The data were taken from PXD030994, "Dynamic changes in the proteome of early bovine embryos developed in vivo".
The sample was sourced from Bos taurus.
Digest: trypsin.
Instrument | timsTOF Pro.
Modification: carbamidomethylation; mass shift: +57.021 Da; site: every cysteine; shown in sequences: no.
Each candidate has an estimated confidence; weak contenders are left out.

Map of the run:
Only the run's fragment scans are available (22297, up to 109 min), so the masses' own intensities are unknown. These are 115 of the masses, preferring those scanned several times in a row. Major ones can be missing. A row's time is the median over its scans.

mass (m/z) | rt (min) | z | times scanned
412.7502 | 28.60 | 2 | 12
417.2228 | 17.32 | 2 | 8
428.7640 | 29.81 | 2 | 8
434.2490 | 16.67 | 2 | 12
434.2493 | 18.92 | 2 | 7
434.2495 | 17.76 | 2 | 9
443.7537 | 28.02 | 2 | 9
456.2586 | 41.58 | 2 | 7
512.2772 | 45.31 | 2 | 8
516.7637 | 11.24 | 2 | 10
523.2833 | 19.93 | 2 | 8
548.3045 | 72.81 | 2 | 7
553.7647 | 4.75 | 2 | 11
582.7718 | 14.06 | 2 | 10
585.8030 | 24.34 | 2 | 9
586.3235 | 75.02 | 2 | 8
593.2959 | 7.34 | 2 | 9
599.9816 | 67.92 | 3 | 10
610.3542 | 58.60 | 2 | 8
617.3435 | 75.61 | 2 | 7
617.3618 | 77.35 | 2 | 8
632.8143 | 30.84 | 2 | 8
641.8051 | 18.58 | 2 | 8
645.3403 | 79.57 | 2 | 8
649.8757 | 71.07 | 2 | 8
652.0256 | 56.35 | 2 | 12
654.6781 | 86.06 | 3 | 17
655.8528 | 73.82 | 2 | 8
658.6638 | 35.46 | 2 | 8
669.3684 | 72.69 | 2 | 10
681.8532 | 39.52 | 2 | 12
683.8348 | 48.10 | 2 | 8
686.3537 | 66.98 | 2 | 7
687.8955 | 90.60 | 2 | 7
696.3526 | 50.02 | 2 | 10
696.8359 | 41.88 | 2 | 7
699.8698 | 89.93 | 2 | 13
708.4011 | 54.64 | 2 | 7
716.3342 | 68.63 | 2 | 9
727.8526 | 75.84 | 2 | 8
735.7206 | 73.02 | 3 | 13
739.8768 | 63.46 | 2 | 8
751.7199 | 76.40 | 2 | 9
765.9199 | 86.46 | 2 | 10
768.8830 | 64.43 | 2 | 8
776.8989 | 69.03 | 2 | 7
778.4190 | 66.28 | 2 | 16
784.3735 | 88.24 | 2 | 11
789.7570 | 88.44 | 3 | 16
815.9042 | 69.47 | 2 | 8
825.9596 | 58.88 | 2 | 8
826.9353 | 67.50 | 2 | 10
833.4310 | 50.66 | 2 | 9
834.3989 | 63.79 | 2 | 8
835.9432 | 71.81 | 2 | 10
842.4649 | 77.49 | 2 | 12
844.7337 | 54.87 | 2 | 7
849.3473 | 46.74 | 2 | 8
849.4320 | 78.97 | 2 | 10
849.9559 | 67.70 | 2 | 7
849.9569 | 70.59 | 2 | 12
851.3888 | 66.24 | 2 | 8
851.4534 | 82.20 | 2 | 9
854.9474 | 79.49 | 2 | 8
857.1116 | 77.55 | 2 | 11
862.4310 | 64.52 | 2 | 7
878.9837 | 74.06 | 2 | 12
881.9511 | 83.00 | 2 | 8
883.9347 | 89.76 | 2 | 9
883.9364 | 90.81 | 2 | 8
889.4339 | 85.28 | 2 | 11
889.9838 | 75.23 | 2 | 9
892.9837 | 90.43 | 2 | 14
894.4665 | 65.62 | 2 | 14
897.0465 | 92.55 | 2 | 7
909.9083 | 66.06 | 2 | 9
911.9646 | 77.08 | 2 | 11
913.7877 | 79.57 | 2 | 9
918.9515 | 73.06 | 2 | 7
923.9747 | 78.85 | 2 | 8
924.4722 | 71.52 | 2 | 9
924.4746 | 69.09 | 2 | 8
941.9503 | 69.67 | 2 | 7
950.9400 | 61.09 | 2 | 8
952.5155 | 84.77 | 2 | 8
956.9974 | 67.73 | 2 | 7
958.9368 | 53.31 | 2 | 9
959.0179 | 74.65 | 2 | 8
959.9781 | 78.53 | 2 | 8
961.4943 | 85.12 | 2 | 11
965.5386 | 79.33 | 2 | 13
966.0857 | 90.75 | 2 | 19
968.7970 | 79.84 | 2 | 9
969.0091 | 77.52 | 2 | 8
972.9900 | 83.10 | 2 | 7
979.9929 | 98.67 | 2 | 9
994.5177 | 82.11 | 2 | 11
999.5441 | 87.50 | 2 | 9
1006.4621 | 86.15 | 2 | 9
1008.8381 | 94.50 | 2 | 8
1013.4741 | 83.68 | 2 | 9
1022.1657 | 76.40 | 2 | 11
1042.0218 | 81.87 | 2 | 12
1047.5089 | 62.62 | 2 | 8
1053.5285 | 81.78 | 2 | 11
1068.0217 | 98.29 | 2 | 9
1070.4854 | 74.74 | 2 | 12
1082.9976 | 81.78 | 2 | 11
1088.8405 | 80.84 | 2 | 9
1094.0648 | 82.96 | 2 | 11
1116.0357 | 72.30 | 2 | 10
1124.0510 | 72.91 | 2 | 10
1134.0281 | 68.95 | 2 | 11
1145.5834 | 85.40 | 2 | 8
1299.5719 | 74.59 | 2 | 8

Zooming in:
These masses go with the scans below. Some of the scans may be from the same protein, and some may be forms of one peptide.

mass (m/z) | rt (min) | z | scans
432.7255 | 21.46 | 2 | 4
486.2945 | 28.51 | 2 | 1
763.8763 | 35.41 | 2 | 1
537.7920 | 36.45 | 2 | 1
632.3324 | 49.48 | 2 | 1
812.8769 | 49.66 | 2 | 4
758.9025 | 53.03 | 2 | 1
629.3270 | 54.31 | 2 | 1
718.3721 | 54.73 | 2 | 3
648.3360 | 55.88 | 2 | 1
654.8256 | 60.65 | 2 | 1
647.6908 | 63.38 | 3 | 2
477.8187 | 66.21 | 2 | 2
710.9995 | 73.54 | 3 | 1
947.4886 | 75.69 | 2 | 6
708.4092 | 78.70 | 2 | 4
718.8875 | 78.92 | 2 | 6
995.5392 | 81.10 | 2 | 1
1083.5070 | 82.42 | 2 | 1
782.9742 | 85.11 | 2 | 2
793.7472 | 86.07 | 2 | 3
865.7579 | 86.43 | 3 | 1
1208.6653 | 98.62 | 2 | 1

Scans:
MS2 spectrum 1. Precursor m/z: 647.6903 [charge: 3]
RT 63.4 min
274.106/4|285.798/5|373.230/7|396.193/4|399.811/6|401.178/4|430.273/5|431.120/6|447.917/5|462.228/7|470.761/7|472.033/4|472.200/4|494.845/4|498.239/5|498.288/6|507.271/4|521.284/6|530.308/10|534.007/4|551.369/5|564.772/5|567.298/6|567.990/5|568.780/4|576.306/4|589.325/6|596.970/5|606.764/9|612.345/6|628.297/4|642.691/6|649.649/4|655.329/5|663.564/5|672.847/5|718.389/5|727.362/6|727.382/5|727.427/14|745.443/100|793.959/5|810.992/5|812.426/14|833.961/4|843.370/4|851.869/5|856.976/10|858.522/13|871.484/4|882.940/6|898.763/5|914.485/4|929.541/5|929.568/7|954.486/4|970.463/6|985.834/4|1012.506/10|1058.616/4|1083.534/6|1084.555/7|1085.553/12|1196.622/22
Proposed sequence: LDQVRAEAEALPSLSITK
Assignment confidence: highly likely, 90%
Fragment matches: 373.23 y7^2+ | 430.27 y4-H2O | 498.24 b9-NH3^2+ | 498.29 internal PSLSI | 612.35 b5 | 727.43 y7-H2O | 745.44 y7 | 812.43 b7 | 856.98 y16^2+ | 858.52 y8 | 914.49 y17^2+ | 929.57 y9 | 1012.51 b9 | 1058.62 y10 | 1083.53 b10 | 1196.62 b11

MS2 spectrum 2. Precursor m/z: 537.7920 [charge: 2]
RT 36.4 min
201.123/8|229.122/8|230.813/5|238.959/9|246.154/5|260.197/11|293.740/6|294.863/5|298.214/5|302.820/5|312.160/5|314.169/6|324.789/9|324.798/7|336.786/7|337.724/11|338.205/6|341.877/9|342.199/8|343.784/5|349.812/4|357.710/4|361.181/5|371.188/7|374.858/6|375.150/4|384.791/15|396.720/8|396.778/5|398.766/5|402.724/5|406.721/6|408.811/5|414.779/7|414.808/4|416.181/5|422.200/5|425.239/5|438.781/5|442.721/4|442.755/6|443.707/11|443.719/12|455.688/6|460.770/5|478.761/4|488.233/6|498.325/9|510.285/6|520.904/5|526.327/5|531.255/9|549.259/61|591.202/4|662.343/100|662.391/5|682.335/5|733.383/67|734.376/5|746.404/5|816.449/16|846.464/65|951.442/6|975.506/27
Proposed sequence: VELALTSDAR
Assignment confidence: almost certain, 99%
Fragment matches: 201.12 a2 | 246.15 y2 | 298.21 internal LAL | 314.17 internal ELA | 342.20 b3 | 361.18 y3 | 375.15 internal TSDA | 531.26 y5-H2O | 549.26 y5 | 662.34 y6 | 733.38 y7 | 846.46 y8 | 975.51 y9

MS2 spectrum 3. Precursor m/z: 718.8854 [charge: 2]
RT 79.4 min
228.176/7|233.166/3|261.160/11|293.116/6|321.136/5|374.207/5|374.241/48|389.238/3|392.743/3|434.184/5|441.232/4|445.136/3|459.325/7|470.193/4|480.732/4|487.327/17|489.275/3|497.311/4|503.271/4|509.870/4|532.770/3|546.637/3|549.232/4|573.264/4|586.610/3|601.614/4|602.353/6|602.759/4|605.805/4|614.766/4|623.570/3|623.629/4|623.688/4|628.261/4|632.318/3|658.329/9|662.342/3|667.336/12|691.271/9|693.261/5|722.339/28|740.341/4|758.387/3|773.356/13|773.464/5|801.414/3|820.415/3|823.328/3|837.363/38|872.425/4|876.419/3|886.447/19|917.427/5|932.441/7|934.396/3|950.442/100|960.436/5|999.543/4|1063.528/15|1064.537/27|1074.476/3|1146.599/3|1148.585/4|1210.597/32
Proposed sequence: ILFILDGM(+15.99)EELK
Assignment confidence: almost certain, 99%
Fragment matches: 261.16 internal LF | 374.24 b3 | 389.24 y3 | 487.33 b4 | 605.81 y10^2+ | 662.34 y11^2+ | 722.34 y6 | 837.36 y7 | 886.45 y8-CH4SO | 932.44 y8-H2O | 950.44 y8 | 1063.53 y9 | 1146.60 y10-CH4SO | 1210.60 y10

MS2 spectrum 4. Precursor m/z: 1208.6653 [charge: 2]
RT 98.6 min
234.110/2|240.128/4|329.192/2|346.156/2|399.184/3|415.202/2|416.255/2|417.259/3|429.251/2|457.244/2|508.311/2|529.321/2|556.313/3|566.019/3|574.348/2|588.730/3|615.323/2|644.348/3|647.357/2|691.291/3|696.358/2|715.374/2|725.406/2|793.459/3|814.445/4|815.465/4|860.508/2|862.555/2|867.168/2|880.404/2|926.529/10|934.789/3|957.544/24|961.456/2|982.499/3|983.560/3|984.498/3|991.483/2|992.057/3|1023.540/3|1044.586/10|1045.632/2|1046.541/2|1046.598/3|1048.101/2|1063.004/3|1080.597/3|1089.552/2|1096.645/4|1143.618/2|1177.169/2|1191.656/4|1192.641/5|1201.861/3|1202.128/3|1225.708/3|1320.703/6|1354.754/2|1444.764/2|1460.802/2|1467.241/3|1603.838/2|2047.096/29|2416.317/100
Proposed sequence: ASVLPM(+15.99)VVLGLEFSPPVTFQLR
Assignment confidence: highly likely, 90%
Fragment matches: 416.26 y3 | 556.31 internal PM(+15.99)VVL | 615.32 b6 | 647.36 y5-NH3 | 860.51 y7 | 926.53 b9 | 957.54 y8 | 983.56 b10 | 1023.54 y18^2+ | 1044.59 y9 | 1096.65 b11 | 1191.66 y10 | 1225.71 b12 | 1320.70 y11 | 1354.75 b13-H2O

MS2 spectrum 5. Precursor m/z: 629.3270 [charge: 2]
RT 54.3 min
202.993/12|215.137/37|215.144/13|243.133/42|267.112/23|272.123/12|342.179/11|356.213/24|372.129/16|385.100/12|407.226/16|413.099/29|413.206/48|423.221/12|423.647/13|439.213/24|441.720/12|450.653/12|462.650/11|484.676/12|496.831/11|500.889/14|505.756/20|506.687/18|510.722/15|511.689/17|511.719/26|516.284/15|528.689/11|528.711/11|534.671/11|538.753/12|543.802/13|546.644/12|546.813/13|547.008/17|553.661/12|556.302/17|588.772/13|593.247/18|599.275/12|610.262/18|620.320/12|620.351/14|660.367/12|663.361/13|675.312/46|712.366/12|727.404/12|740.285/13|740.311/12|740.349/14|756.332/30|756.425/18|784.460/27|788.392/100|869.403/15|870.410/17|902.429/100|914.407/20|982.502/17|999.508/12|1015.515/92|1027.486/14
Proposed sequence: ELLNLDFHEK
Assignment confidence: almost certain, 99%
Fragment matches: 215.14 a2 | 243.13 b2 | 356.21 b3 | 556.30 y9-NH3^2+ | 620.32 precursor-H2O^2+ | 675.31 y5 | 788.39 y6 | 902.43 y7 | 982.50 b8 | 1015.52 y8

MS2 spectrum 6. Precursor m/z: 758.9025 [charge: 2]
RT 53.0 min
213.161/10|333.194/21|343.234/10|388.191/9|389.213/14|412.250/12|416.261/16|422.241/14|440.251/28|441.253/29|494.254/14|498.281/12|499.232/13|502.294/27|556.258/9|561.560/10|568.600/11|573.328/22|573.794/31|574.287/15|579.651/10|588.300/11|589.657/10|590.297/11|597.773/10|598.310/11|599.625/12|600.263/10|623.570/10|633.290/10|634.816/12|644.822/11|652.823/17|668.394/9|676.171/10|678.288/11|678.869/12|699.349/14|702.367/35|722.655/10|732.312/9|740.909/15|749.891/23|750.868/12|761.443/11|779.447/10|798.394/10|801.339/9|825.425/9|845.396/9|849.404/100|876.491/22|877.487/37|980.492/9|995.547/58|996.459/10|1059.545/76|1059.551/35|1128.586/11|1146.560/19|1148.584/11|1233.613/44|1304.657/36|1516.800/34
Proposed sequence: VLASSPIM(+15.99)EAIGNAK
Assignment confidence: almost certain, 99%
Fragment matches: 213.16 b2 | 389.21 y4 | 440.25 b5-H2O | 502.29 y5 | 573.33 y6 | 573.79 y11^2+ | 652.82 y13^2+ | 668.39 b7 | 702.37 y7 | 749.89 precursor-H2O^2+ | 849.40 y8 | 995.55 y10-CH4SO | 1059.55 y10 | 1128.59 b11 | 1146.56 y11 | 1233.61 y12 | 1304.66 y13 | 1516.80 precursor

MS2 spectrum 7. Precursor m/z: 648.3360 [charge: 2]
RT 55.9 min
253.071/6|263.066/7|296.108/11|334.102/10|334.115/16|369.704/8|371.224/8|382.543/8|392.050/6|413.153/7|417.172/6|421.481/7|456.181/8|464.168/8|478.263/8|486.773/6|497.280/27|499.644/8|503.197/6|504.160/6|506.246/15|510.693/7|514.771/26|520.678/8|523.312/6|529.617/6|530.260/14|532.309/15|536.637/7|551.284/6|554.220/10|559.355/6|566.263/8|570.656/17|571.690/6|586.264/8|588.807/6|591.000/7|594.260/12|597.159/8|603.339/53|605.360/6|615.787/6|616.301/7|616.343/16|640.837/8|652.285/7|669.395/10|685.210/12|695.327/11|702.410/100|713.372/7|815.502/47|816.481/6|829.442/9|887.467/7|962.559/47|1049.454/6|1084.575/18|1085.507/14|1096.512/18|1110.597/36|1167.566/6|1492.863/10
Proposed sequence: GEM(+15.99)FLVANLGTK
Assignment confidence: highly likely, 90%
Fragment matches: 334.10 b3 | 417.17 b4-CH4SO | 530.26 b5-CH4SO | 532.31 y5 | 566.26 a5 | 594.26 b5 | 603.34 y6 | 702.41 y7 | 815.50 y8 | 962.56 y9

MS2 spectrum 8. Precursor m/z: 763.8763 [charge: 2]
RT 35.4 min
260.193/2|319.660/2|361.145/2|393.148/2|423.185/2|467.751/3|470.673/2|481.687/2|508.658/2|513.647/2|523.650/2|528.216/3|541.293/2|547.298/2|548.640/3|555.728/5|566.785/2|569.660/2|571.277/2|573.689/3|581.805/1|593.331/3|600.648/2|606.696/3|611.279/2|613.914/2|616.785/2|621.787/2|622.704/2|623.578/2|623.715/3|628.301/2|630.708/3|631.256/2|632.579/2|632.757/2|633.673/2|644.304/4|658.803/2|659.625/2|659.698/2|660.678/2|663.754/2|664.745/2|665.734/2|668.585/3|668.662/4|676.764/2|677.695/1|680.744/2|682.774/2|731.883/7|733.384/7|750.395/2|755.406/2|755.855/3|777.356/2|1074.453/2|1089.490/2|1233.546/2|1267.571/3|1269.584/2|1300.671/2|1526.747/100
Proposed sequence: YDNLRDEM(+15.99)TILK
Assignment confidence: highly likely, 90%
Fragment matches: 260.19 y2 | 393.15 b3 | 644.30 b5-H2O | 731.88 precursor-CH4SO^2+ | 733.38 y6-NH3 | 750.40 y6 | 777.36 b6 | 1267.57 b10

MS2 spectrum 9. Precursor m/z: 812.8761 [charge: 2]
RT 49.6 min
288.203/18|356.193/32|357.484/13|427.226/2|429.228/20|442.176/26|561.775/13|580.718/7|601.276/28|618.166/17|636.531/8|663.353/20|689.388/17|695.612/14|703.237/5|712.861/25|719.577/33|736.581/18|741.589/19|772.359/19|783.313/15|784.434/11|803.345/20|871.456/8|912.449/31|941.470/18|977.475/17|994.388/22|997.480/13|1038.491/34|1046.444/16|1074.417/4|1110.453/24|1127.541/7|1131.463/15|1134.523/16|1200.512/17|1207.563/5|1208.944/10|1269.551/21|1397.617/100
Proposed sequence: VQQACEM(+15.99)VM(+15.99)DILR
Assignment confidence: almost certain, 99%
Fragment matches: 288.20 y2 | 356.19 b3 | 427.23 b4 | 663.35 y5 | 1038.49 y8 | 1134.52 y9-CH4SO | 1269.55 y10 | 1397.62 y11

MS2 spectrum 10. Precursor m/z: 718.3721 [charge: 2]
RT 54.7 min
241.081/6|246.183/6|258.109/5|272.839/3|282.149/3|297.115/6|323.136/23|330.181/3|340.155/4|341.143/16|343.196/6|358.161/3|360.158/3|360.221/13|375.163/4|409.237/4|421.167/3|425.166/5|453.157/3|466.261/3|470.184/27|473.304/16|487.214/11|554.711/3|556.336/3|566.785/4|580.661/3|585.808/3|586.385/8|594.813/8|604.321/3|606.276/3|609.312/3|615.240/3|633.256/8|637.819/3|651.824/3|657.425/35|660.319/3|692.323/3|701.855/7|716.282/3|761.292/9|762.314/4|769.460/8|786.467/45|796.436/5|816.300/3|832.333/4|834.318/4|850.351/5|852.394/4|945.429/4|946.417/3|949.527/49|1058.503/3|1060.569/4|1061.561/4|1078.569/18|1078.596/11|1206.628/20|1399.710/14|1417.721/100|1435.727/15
Proposed sequence: QTQEYEALLNVK
Assignment confidence: almost certain, 99%
Fragment matches: 258.11 internal QE | 340.16 b3-H2O | 341.14 b3-NH3 | 343.20 y3-NH3 | 360.22 y3 | 421.17 internal QEY | 466.26 y8-H2O^2+ | 470.18 b4-NH3 | 473.30 y4 | 487.21 b4 | 586.39 y5 | 594.81 y10-H2O^2+ | 657.43 y6 | 786.47 y7 | 832.33 b7-H2O | 850.35 b7 | 945.43 b8-H2O | 946.42 b8-NH3 | 949.53 y8 | 1058.50 b9-H2O | 1060.57 y9-H2O | 1078.57 y9 | 1206.63 y10 | 1435.73 precursor

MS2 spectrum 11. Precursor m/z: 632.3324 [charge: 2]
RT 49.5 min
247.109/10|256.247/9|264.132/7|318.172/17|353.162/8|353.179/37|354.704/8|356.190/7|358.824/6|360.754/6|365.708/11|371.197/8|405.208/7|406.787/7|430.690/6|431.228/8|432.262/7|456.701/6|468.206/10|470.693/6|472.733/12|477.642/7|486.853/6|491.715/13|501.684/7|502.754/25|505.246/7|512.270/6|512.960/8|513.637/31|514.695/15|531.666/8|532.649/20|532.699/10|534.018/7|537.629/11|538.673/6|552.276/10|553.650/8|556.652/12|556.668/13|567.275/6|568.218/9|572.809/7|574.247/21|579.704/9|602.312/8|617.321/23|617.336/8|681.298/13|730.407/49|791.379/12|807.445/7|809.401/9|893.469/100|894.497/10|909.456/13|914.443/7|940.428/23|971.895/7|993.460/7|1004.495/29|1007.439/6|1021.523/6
Proposed sequence: ELQYIDAIGNK
Assignment confidence: almost certain, 99%
Fragment matches: 318.17 y3 | 353.18 b3-H2O | 356.19 internal AIGN | 365.71 y7^2+ | 371.20 b3 | 405.21 internal LQY | 502.75 y9-NH3^2+ | 617.32 y6 | 730.41 y7 | 893.47 y8 | 1004.50 y9-NH3 | 1021.52 y9

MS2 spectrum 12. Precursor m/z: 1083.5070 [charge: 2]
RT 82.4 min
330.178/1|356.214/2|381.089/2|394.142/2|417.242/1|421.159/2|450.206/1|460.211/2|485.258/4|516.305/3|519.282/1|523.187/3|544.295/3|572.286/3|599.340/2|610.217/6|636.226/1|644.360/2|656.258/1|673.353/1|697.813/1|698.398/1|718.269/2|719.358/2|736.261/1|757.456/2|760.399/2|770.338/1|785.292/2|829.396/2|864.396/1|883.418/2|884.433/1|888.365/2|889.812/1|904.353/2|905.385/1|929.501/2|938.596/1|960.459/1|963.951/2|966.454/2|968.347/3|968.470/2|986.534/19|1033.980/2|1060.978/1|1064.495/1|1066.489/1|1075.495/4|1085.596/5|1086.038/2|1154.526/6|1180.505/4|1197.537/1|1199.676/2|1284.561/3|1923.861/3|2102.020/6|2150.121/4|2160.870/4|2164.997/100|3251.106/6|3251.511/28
Proposed sequence: M(+15.99)VM(+15.99)ESGDWLVGGDLQVLER
Assignment confidence: almost certain, 99%
Fragment matches: 394.14 b3 | 417.24 y3 | 485.26 y9-NH3^2+ | 516.31 y4 | 523.19 b4 | 610.22 b5 | 644.36 y5 | 718.27 b7-CH4SO | 757.46 y6 | 904.35 b8-CH4SO | 929.50 y8 | 960.46 y17^2+ | 968.35 b8 | 986.53 y9 | 1085.60 y10 | 1180.51 b10
Probably mixed in: IEIESFYEGEDFSETLTR (2+), giving 356.21 b3 | 572.29 b5 | 719.36 b6 | 968.47 y8 | 1154.53 y10

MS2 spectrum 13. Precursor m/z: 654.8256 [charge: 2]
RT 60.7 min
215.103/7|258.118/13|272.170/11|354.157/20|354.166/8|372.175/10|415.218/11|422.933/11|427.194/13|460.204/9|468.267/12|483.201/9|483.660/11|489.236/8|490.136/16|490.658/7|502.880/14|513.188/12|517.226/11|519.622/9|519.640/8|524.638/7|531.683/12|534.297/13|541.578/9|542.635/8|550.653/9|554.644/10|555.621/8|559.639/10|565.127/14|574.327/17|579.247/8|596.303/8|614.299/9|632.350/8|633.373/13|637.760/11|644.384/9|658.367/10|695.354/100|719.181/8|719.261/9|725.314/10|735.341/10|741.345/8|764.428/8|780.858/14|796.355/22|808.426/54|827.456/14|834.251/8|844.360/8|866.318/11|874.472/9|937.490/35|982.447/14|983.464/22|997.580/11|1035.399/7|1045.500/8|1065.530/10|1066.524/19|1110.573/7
Proposed sequence: ELEEIYM(+15.99)LPR
Assignment confidence: almost certain, 99%
Fragment matches: 272.17 y2 | 354.17 b3-H2O | 372.18 b3 | 483.20 b4-H2O | 596.30 b5-H2O | 614.30 b5 | 695.35 y5 | 808.43 y6 | 937.49 y7 | 1066.52 y8

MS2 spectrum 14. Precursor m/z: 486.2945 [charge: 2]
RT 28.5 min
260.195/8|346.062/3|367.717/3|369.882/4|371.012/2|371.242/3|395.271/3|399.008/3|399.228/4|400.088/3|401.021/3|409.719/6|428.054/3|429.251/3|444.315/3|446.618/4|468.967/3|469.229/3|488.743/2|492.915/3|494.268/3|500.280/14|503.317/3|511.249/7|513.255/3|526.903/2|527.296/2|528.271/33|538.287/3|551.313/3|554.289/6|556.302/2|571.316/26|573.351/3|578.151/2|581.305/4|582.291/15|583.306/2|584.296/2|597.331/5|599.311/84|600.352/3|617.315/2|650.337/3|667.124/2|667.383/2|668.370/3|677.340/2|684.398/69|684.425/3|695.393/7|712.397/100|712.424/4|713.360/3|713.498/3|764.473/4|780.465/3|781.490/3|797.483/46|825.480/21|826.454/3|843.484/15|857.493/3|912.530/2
Proposed sequence: RELEALLK
Assignment confidence: almost certain, 98%
Fragment matches: 260.20 y2 | 371.24 a3 | 399.23 b3 | 444.32 y4 | 500.28 a4 | 511.25 b4-NH3 | 528.27 b4 | 571.32 a5 | 573.35 y5 | 581.31 b5-H2O | 582.29 b5-NH3 | 599.31 b5 | 684.40 a6 | 712.40 b6 | 797.48 y7-H2O | 825.48 b7

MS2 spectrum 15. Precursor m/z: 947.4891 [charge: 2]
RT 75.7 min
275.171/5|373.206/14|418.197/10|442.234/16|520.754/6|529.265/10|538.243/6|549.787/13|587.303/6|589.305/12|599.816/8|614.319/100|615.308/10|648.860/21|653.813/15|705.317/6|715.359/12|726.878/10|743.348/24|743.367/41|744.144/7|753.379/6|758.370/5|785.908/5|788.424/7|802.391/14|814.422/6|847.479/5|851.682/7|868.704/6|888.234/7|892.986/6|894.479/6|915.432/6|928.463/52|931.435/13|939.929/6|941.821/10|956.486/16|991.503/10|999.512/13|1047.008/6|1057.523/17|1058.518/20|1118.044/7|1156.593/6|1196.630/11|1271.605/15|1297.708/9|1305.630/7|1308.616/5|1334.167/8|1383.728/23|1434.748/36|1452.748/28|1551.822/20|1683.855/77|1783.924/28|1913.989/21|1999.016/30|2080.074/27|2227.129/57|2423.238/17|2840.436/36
Proposed sequence: unidentified
Part of the spectrum fits: DRAVFPQNGLVVSSVDVQSVEPVDQR (3+), giving 589.31 b5 | 743.37 y6 | 814.42 b7 | 928.46 b8 | 1057.52 y9 | 1156.59 y10 | 1783.92 b17 | 1999.02 b19 | 2227.13 b21

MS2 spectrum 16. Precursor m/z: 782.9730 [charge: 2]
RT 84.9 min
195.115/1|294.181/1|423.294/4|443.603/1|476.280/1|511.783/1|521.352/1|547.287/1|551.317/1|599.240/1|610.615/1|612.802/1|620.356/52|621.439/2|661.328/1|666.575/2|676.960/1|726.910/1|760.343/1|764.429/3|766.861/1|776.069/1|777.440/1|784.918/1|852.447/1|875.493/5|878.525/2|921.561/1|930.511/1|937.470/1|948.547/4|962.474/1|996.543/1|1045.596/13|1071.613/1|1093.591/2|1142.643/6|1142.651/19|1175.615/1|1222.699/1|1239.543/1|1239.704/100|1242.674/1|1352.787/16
Proposed sequence: LVLPPPALTAAGVFAK
Assignment confidence: highly likely, 90%
Fragment matches: 423.29 b4 | 551.32 internal PPALTA | 620.36 y13^2+ | 764.43 y8 | 948.55 y10 | 1045.60 y11 | 1142.65 y12 | 1239.70 y13 | 1352.79 y14

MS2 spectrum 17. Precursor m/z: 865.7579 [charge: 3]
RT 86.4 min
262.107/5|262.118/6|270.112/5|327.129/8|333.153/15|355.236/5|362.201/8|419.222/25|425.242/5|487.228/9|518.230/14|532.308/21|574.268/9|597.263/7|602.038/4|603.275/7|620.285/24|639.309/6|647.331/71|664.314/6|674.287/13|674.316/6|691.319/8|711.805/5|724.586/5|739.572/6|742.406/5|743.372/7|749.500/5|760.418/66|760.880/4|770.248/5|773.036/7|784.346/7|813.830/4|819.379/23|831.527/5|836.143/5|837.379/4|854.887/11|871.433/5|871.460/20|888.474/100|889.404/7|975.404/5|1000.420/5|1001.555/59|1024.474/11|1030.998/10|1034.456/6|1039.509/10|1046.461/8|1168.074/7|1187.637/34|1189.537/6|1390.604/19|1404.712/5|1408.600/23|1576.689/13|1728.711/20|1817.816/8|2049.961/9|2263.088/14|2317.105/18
Proposed sequence: FNAWTAQTNSASEWLQIDLGSQK
Assignment confidence: highly likely, 90%
Fragment matches: 262.12 b2 | 333.15 b3 | 362.20 y3 | 419.22 y4 | 487.23 internal WTAQ | 532.31 y5 | 620.29 b5 | 647.33 y6 | 674.29 b6-NH3 | 691.32 b6 | 742.41 y7-H2O | 760.42 y7 | 819.38 b7 | 871.46 y8-NH3 | 888.47 y8 | 1001.56 y9 | 1034.46 b9 | 1187.64 y10 | 1390.60 b13-H2O | 1408.60 b13 | 1576.69 b14-H2O | 1817.82 b16-H2O | 2263.09 y20 | 2317.11 y21-NH3

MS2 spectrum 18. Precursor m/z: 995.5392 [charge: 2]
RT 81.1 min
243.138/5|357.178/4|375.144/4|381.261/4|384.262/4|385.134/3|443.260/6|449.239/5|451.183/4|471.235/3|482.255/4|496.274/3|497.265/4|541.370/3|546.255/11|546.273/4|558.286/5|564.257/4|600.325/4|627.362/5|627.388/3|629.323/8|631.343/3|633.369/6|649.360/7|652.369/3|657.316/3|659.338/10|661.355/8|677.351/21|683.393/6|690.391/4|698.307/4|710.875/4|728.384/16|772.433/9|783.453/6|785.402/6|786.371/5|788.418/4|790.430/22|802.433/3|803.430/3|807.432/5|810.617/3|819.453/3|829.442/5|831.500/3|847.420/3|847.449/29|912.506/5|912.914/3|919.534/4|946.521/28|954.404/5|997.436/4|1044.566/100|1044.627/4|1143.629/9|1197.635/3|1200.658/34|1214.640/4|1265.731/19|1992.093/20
Proposed sequence: TALYDLLGVPSTATQAQIK
Assignment confidence: highly likely, 90%
Fragment matches: 357.18 internal PSTA | 449.24 b4 | 546.26 b5-H2O | 564.26 b5 | 659.34 b6-H2O | 677.35 b6 | 772.43 b7-H2O | 790.43 b7 | 819.45 a8 | 829.44 b8-H2O | 847.45 b8 | 946.52 b9 | 1044.57 y10 | 1143.63 y11 | 1200.66 y12

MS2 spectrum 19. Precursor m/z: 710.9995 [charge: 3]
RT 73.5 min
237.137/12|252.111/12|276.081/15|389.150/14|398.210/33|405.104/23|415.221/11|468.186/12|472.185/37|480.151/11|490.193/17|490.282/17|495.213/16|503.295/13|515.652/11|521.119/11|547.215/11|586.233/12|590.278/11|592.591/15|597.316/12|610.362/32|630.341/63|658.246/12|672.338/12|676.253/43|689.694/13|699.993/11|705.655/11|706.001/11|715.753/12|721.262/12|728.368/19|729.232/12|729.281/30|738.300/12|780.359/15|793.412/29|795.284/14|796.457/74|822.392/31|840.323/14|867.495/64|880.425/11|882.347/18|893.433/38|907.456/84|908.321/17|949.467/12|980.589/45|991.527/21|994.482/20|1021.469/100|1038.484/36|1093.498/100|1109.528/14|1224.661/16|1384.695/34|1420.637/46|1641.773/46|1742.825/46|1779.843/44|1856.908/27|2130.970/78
Proposed sequence: CDITGEACEDIASVLVHNK
Assignment confidence: almost certain, 99%
Fragment matches: 389.15 b3 | 398.21 y3 | 405.10 internal CED | 472.19 b4-H2O | 490.19 b4 | 547.22 b5 | 610.36 y5 | 658.25 b6-H2O | 676.25 b6 | 728.37 y13^2+ | 729.28 b7-H2O | 796.46 y7 | 867.50 y8 | 980.59 y9 | 1224.66 y11 | 1384.70 y12 | 1641.77 y15 | 1742.83 y16 | 2130.97 precursor

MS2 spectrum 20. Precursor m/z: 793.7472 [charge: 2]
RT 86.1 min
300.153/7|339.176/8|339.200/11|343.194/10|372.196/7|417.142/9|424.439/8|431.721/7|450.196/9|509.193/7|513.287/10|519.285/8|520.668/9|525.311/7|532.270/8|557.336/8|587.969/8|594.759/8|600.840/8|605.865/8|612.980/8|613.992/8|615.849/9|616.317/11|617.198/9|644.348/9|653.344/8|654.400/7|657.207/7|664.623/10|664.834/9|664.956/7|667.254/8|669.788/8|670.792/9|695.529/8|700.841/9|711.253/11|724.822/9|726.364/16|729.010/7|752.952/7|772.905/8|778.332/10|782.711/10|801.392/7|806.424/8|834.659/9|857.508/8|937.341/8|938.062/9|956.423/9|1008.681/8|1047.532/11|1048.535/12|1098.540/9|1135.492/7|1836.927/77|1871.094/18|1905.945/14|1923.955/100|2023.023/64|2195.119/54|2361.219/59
Proposed sequence: unassigned

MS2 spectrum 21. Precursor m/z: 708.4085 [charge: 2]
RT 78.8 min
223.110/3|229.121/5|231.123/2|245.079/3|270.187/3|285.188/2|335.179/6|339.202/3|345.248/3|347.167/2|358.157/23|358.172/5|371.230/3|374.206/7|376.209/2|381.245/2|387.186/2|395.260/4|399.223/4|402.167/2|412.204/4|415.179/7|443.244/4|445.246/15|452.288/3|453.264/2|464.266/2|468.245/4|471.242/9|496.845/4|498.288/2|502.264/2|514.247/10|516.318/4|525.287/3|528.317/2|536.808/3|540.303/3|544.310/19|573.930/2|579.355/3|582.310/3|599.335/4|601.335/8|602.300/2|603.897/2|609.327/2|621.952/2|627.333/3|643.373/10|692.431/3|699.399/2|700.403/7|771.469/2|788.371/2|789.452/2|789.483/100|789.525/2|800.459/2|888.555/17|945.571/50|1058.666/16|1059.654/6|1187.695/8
Proposed sequence: LDELGVPLYAVVK
Assignment confidence: almost certain, 99%
Fragment matches: 345.25 y3 | 358.16 b3 | 374.21 internal PLY | 399.22 internal ELGV | 415.18 internal DELG | 445.25 internal PLYA | 471.24 b4 | 544.31 internal PLYAV | 579.36 y5 | 599.34 a6 | 609.33 b6-H2O | 627.33 b6 | 692.43 y6 | 699.40 precursor-H2O^2+ | 789.48 y7 | 888.56 y8 | 945.57 y9 | 1058.67 y10 | 1187.70 y11

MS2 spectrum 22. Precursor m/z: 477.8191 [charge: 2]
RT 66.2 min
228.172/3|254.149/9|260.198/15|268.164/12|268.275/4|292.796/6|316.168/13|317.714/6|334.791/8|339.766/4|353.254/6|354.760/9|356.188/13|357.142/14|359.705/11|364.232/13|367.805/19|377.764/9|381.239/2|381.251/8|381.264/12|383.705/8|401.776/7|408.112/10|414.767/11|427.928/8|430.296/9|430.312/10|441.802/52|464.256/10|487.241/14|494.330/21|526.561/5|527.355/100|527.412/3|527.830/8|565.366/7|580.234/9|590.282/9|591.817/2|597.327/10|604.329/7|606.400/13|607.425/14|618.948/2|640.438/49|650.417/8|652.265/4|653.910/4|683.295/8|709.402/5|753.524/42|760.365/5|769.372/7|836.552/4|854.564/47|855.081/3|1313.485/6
Proposed sequence: VKSIPGLLK
Assignment confidence: almost certain, 98%
Fragment matches: 228.17 b2 | 260.20 y2 | 268.16 internal IPG | 381.25 internal IPGL | 430.30 y4 | 527.36 y5 | 640.44 y6

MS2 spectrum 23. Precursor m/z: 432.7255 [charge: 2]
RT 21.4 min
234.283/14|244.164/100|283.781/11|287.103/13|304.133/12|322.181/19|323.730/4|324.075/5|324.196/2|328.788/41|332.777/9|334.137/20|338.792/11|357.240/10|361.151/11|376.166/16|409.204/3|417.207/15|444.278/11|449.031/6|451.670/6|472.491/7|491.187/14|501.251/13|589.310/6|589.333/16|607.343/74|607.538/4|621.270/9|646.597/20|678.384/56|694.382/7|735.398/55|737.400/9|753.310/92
Proposed sequence: EGAYSLPK
Assignment confidence: almost certain, 99%
Fragment matches: 244.16 y2 | 444.28 y4 | 589.33 y5-H2O | 607.34 y5 | 678.38 y6 | 735.40 y7

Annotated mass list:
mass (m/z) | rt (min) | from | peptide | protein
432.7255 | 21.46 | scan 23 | EGAYSLPK | GM2A
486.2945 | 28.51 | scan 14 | RELEALLK | DHODH
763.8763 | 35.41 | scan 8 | YDNLRDEM(+15.99)TILK | MYO5B
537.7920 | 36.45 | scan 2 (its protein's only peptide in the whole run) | VELALTSDAR | MRPL42 (rests on one peptide)
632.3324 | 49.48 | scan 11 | ELQYIDAIGNK | BAIAP2
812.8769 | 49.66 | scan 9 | VQQACEM(+15.99)VM(+15.99)DILR | KHSRP
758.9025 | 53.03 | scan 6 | VLASSPIM(+15.99)EAIGNAK | MYO5B
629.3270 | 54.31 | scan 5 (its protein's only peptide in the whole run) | ELLNLDFHEK | OGFOD1 (rests on one peptide)
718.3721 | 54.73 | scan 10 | QTQEYEALLNVK | KRT18
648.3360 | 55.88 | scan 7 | GEM(+15.99)FLVANLGTK | BTD
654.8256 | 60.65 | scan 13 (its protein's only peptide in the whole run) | ELEEIYM(+15.99)LPR | CHD1 (rests on one peptide)
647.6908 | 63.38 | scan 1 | LDQVRAEAEALPSLSITK | PAPSS2
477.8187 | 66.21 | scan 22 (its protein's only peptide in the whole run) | VKSIPGLLK | DOCK8 (rests on one peptide)
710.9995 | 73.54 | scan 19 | CDITGEACEDIASVLVHNK | NLRP9
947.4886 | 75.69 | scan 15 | unknown | -
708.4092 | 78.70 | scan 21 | LDELGVPLYAVVK | PRXL2A
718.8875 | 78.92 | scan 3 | ILFILDGM(+15.99)EELK | NLRP9
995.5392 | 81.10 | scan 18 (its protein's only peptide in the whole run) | TALYDLLGVPSTATQAQIK | DNAJC30 (rests on one peptide)
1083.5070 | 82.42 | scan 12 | M(+15.99)VM(+15.99)ESGDWLVGGDLQVLER | PAPSS2
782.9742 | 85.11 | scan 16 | LVLPPPALTAAGVFAK | LIG1
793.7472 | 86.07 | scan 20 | unknown | -
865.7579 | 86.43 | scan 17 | FNAWTAQTNSASEWLQIDLGSQK | MFGE8
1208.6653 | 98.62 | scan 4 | ASVLPM(+15.99)VVLGLEFSPPVTFQLR | NPM2

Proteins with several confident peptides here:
- Scans 1 and 12: 2 peptides of 3'-phosphoadenosine 5'-phosphosulfate synthase 2 (PAPSS2, A0AAA9SQ55). These scans cover residues 235-252 and 364-382 of its 621 residues.
- Scans 3 and 19: 2 peptides of NACHT, LRR and PYD domains-containing protein 9 (NLRP9, Q288C4). These scans cover residues 227-238 and 729-747 of its 996 residues.
- Scans 6 and 8: 2 peptides of Unconventional myosin-Vb (MYO5B, A0A3Q1MKF2). These scans cover residues 196-210 and 1078-1089 of its 1846 residues.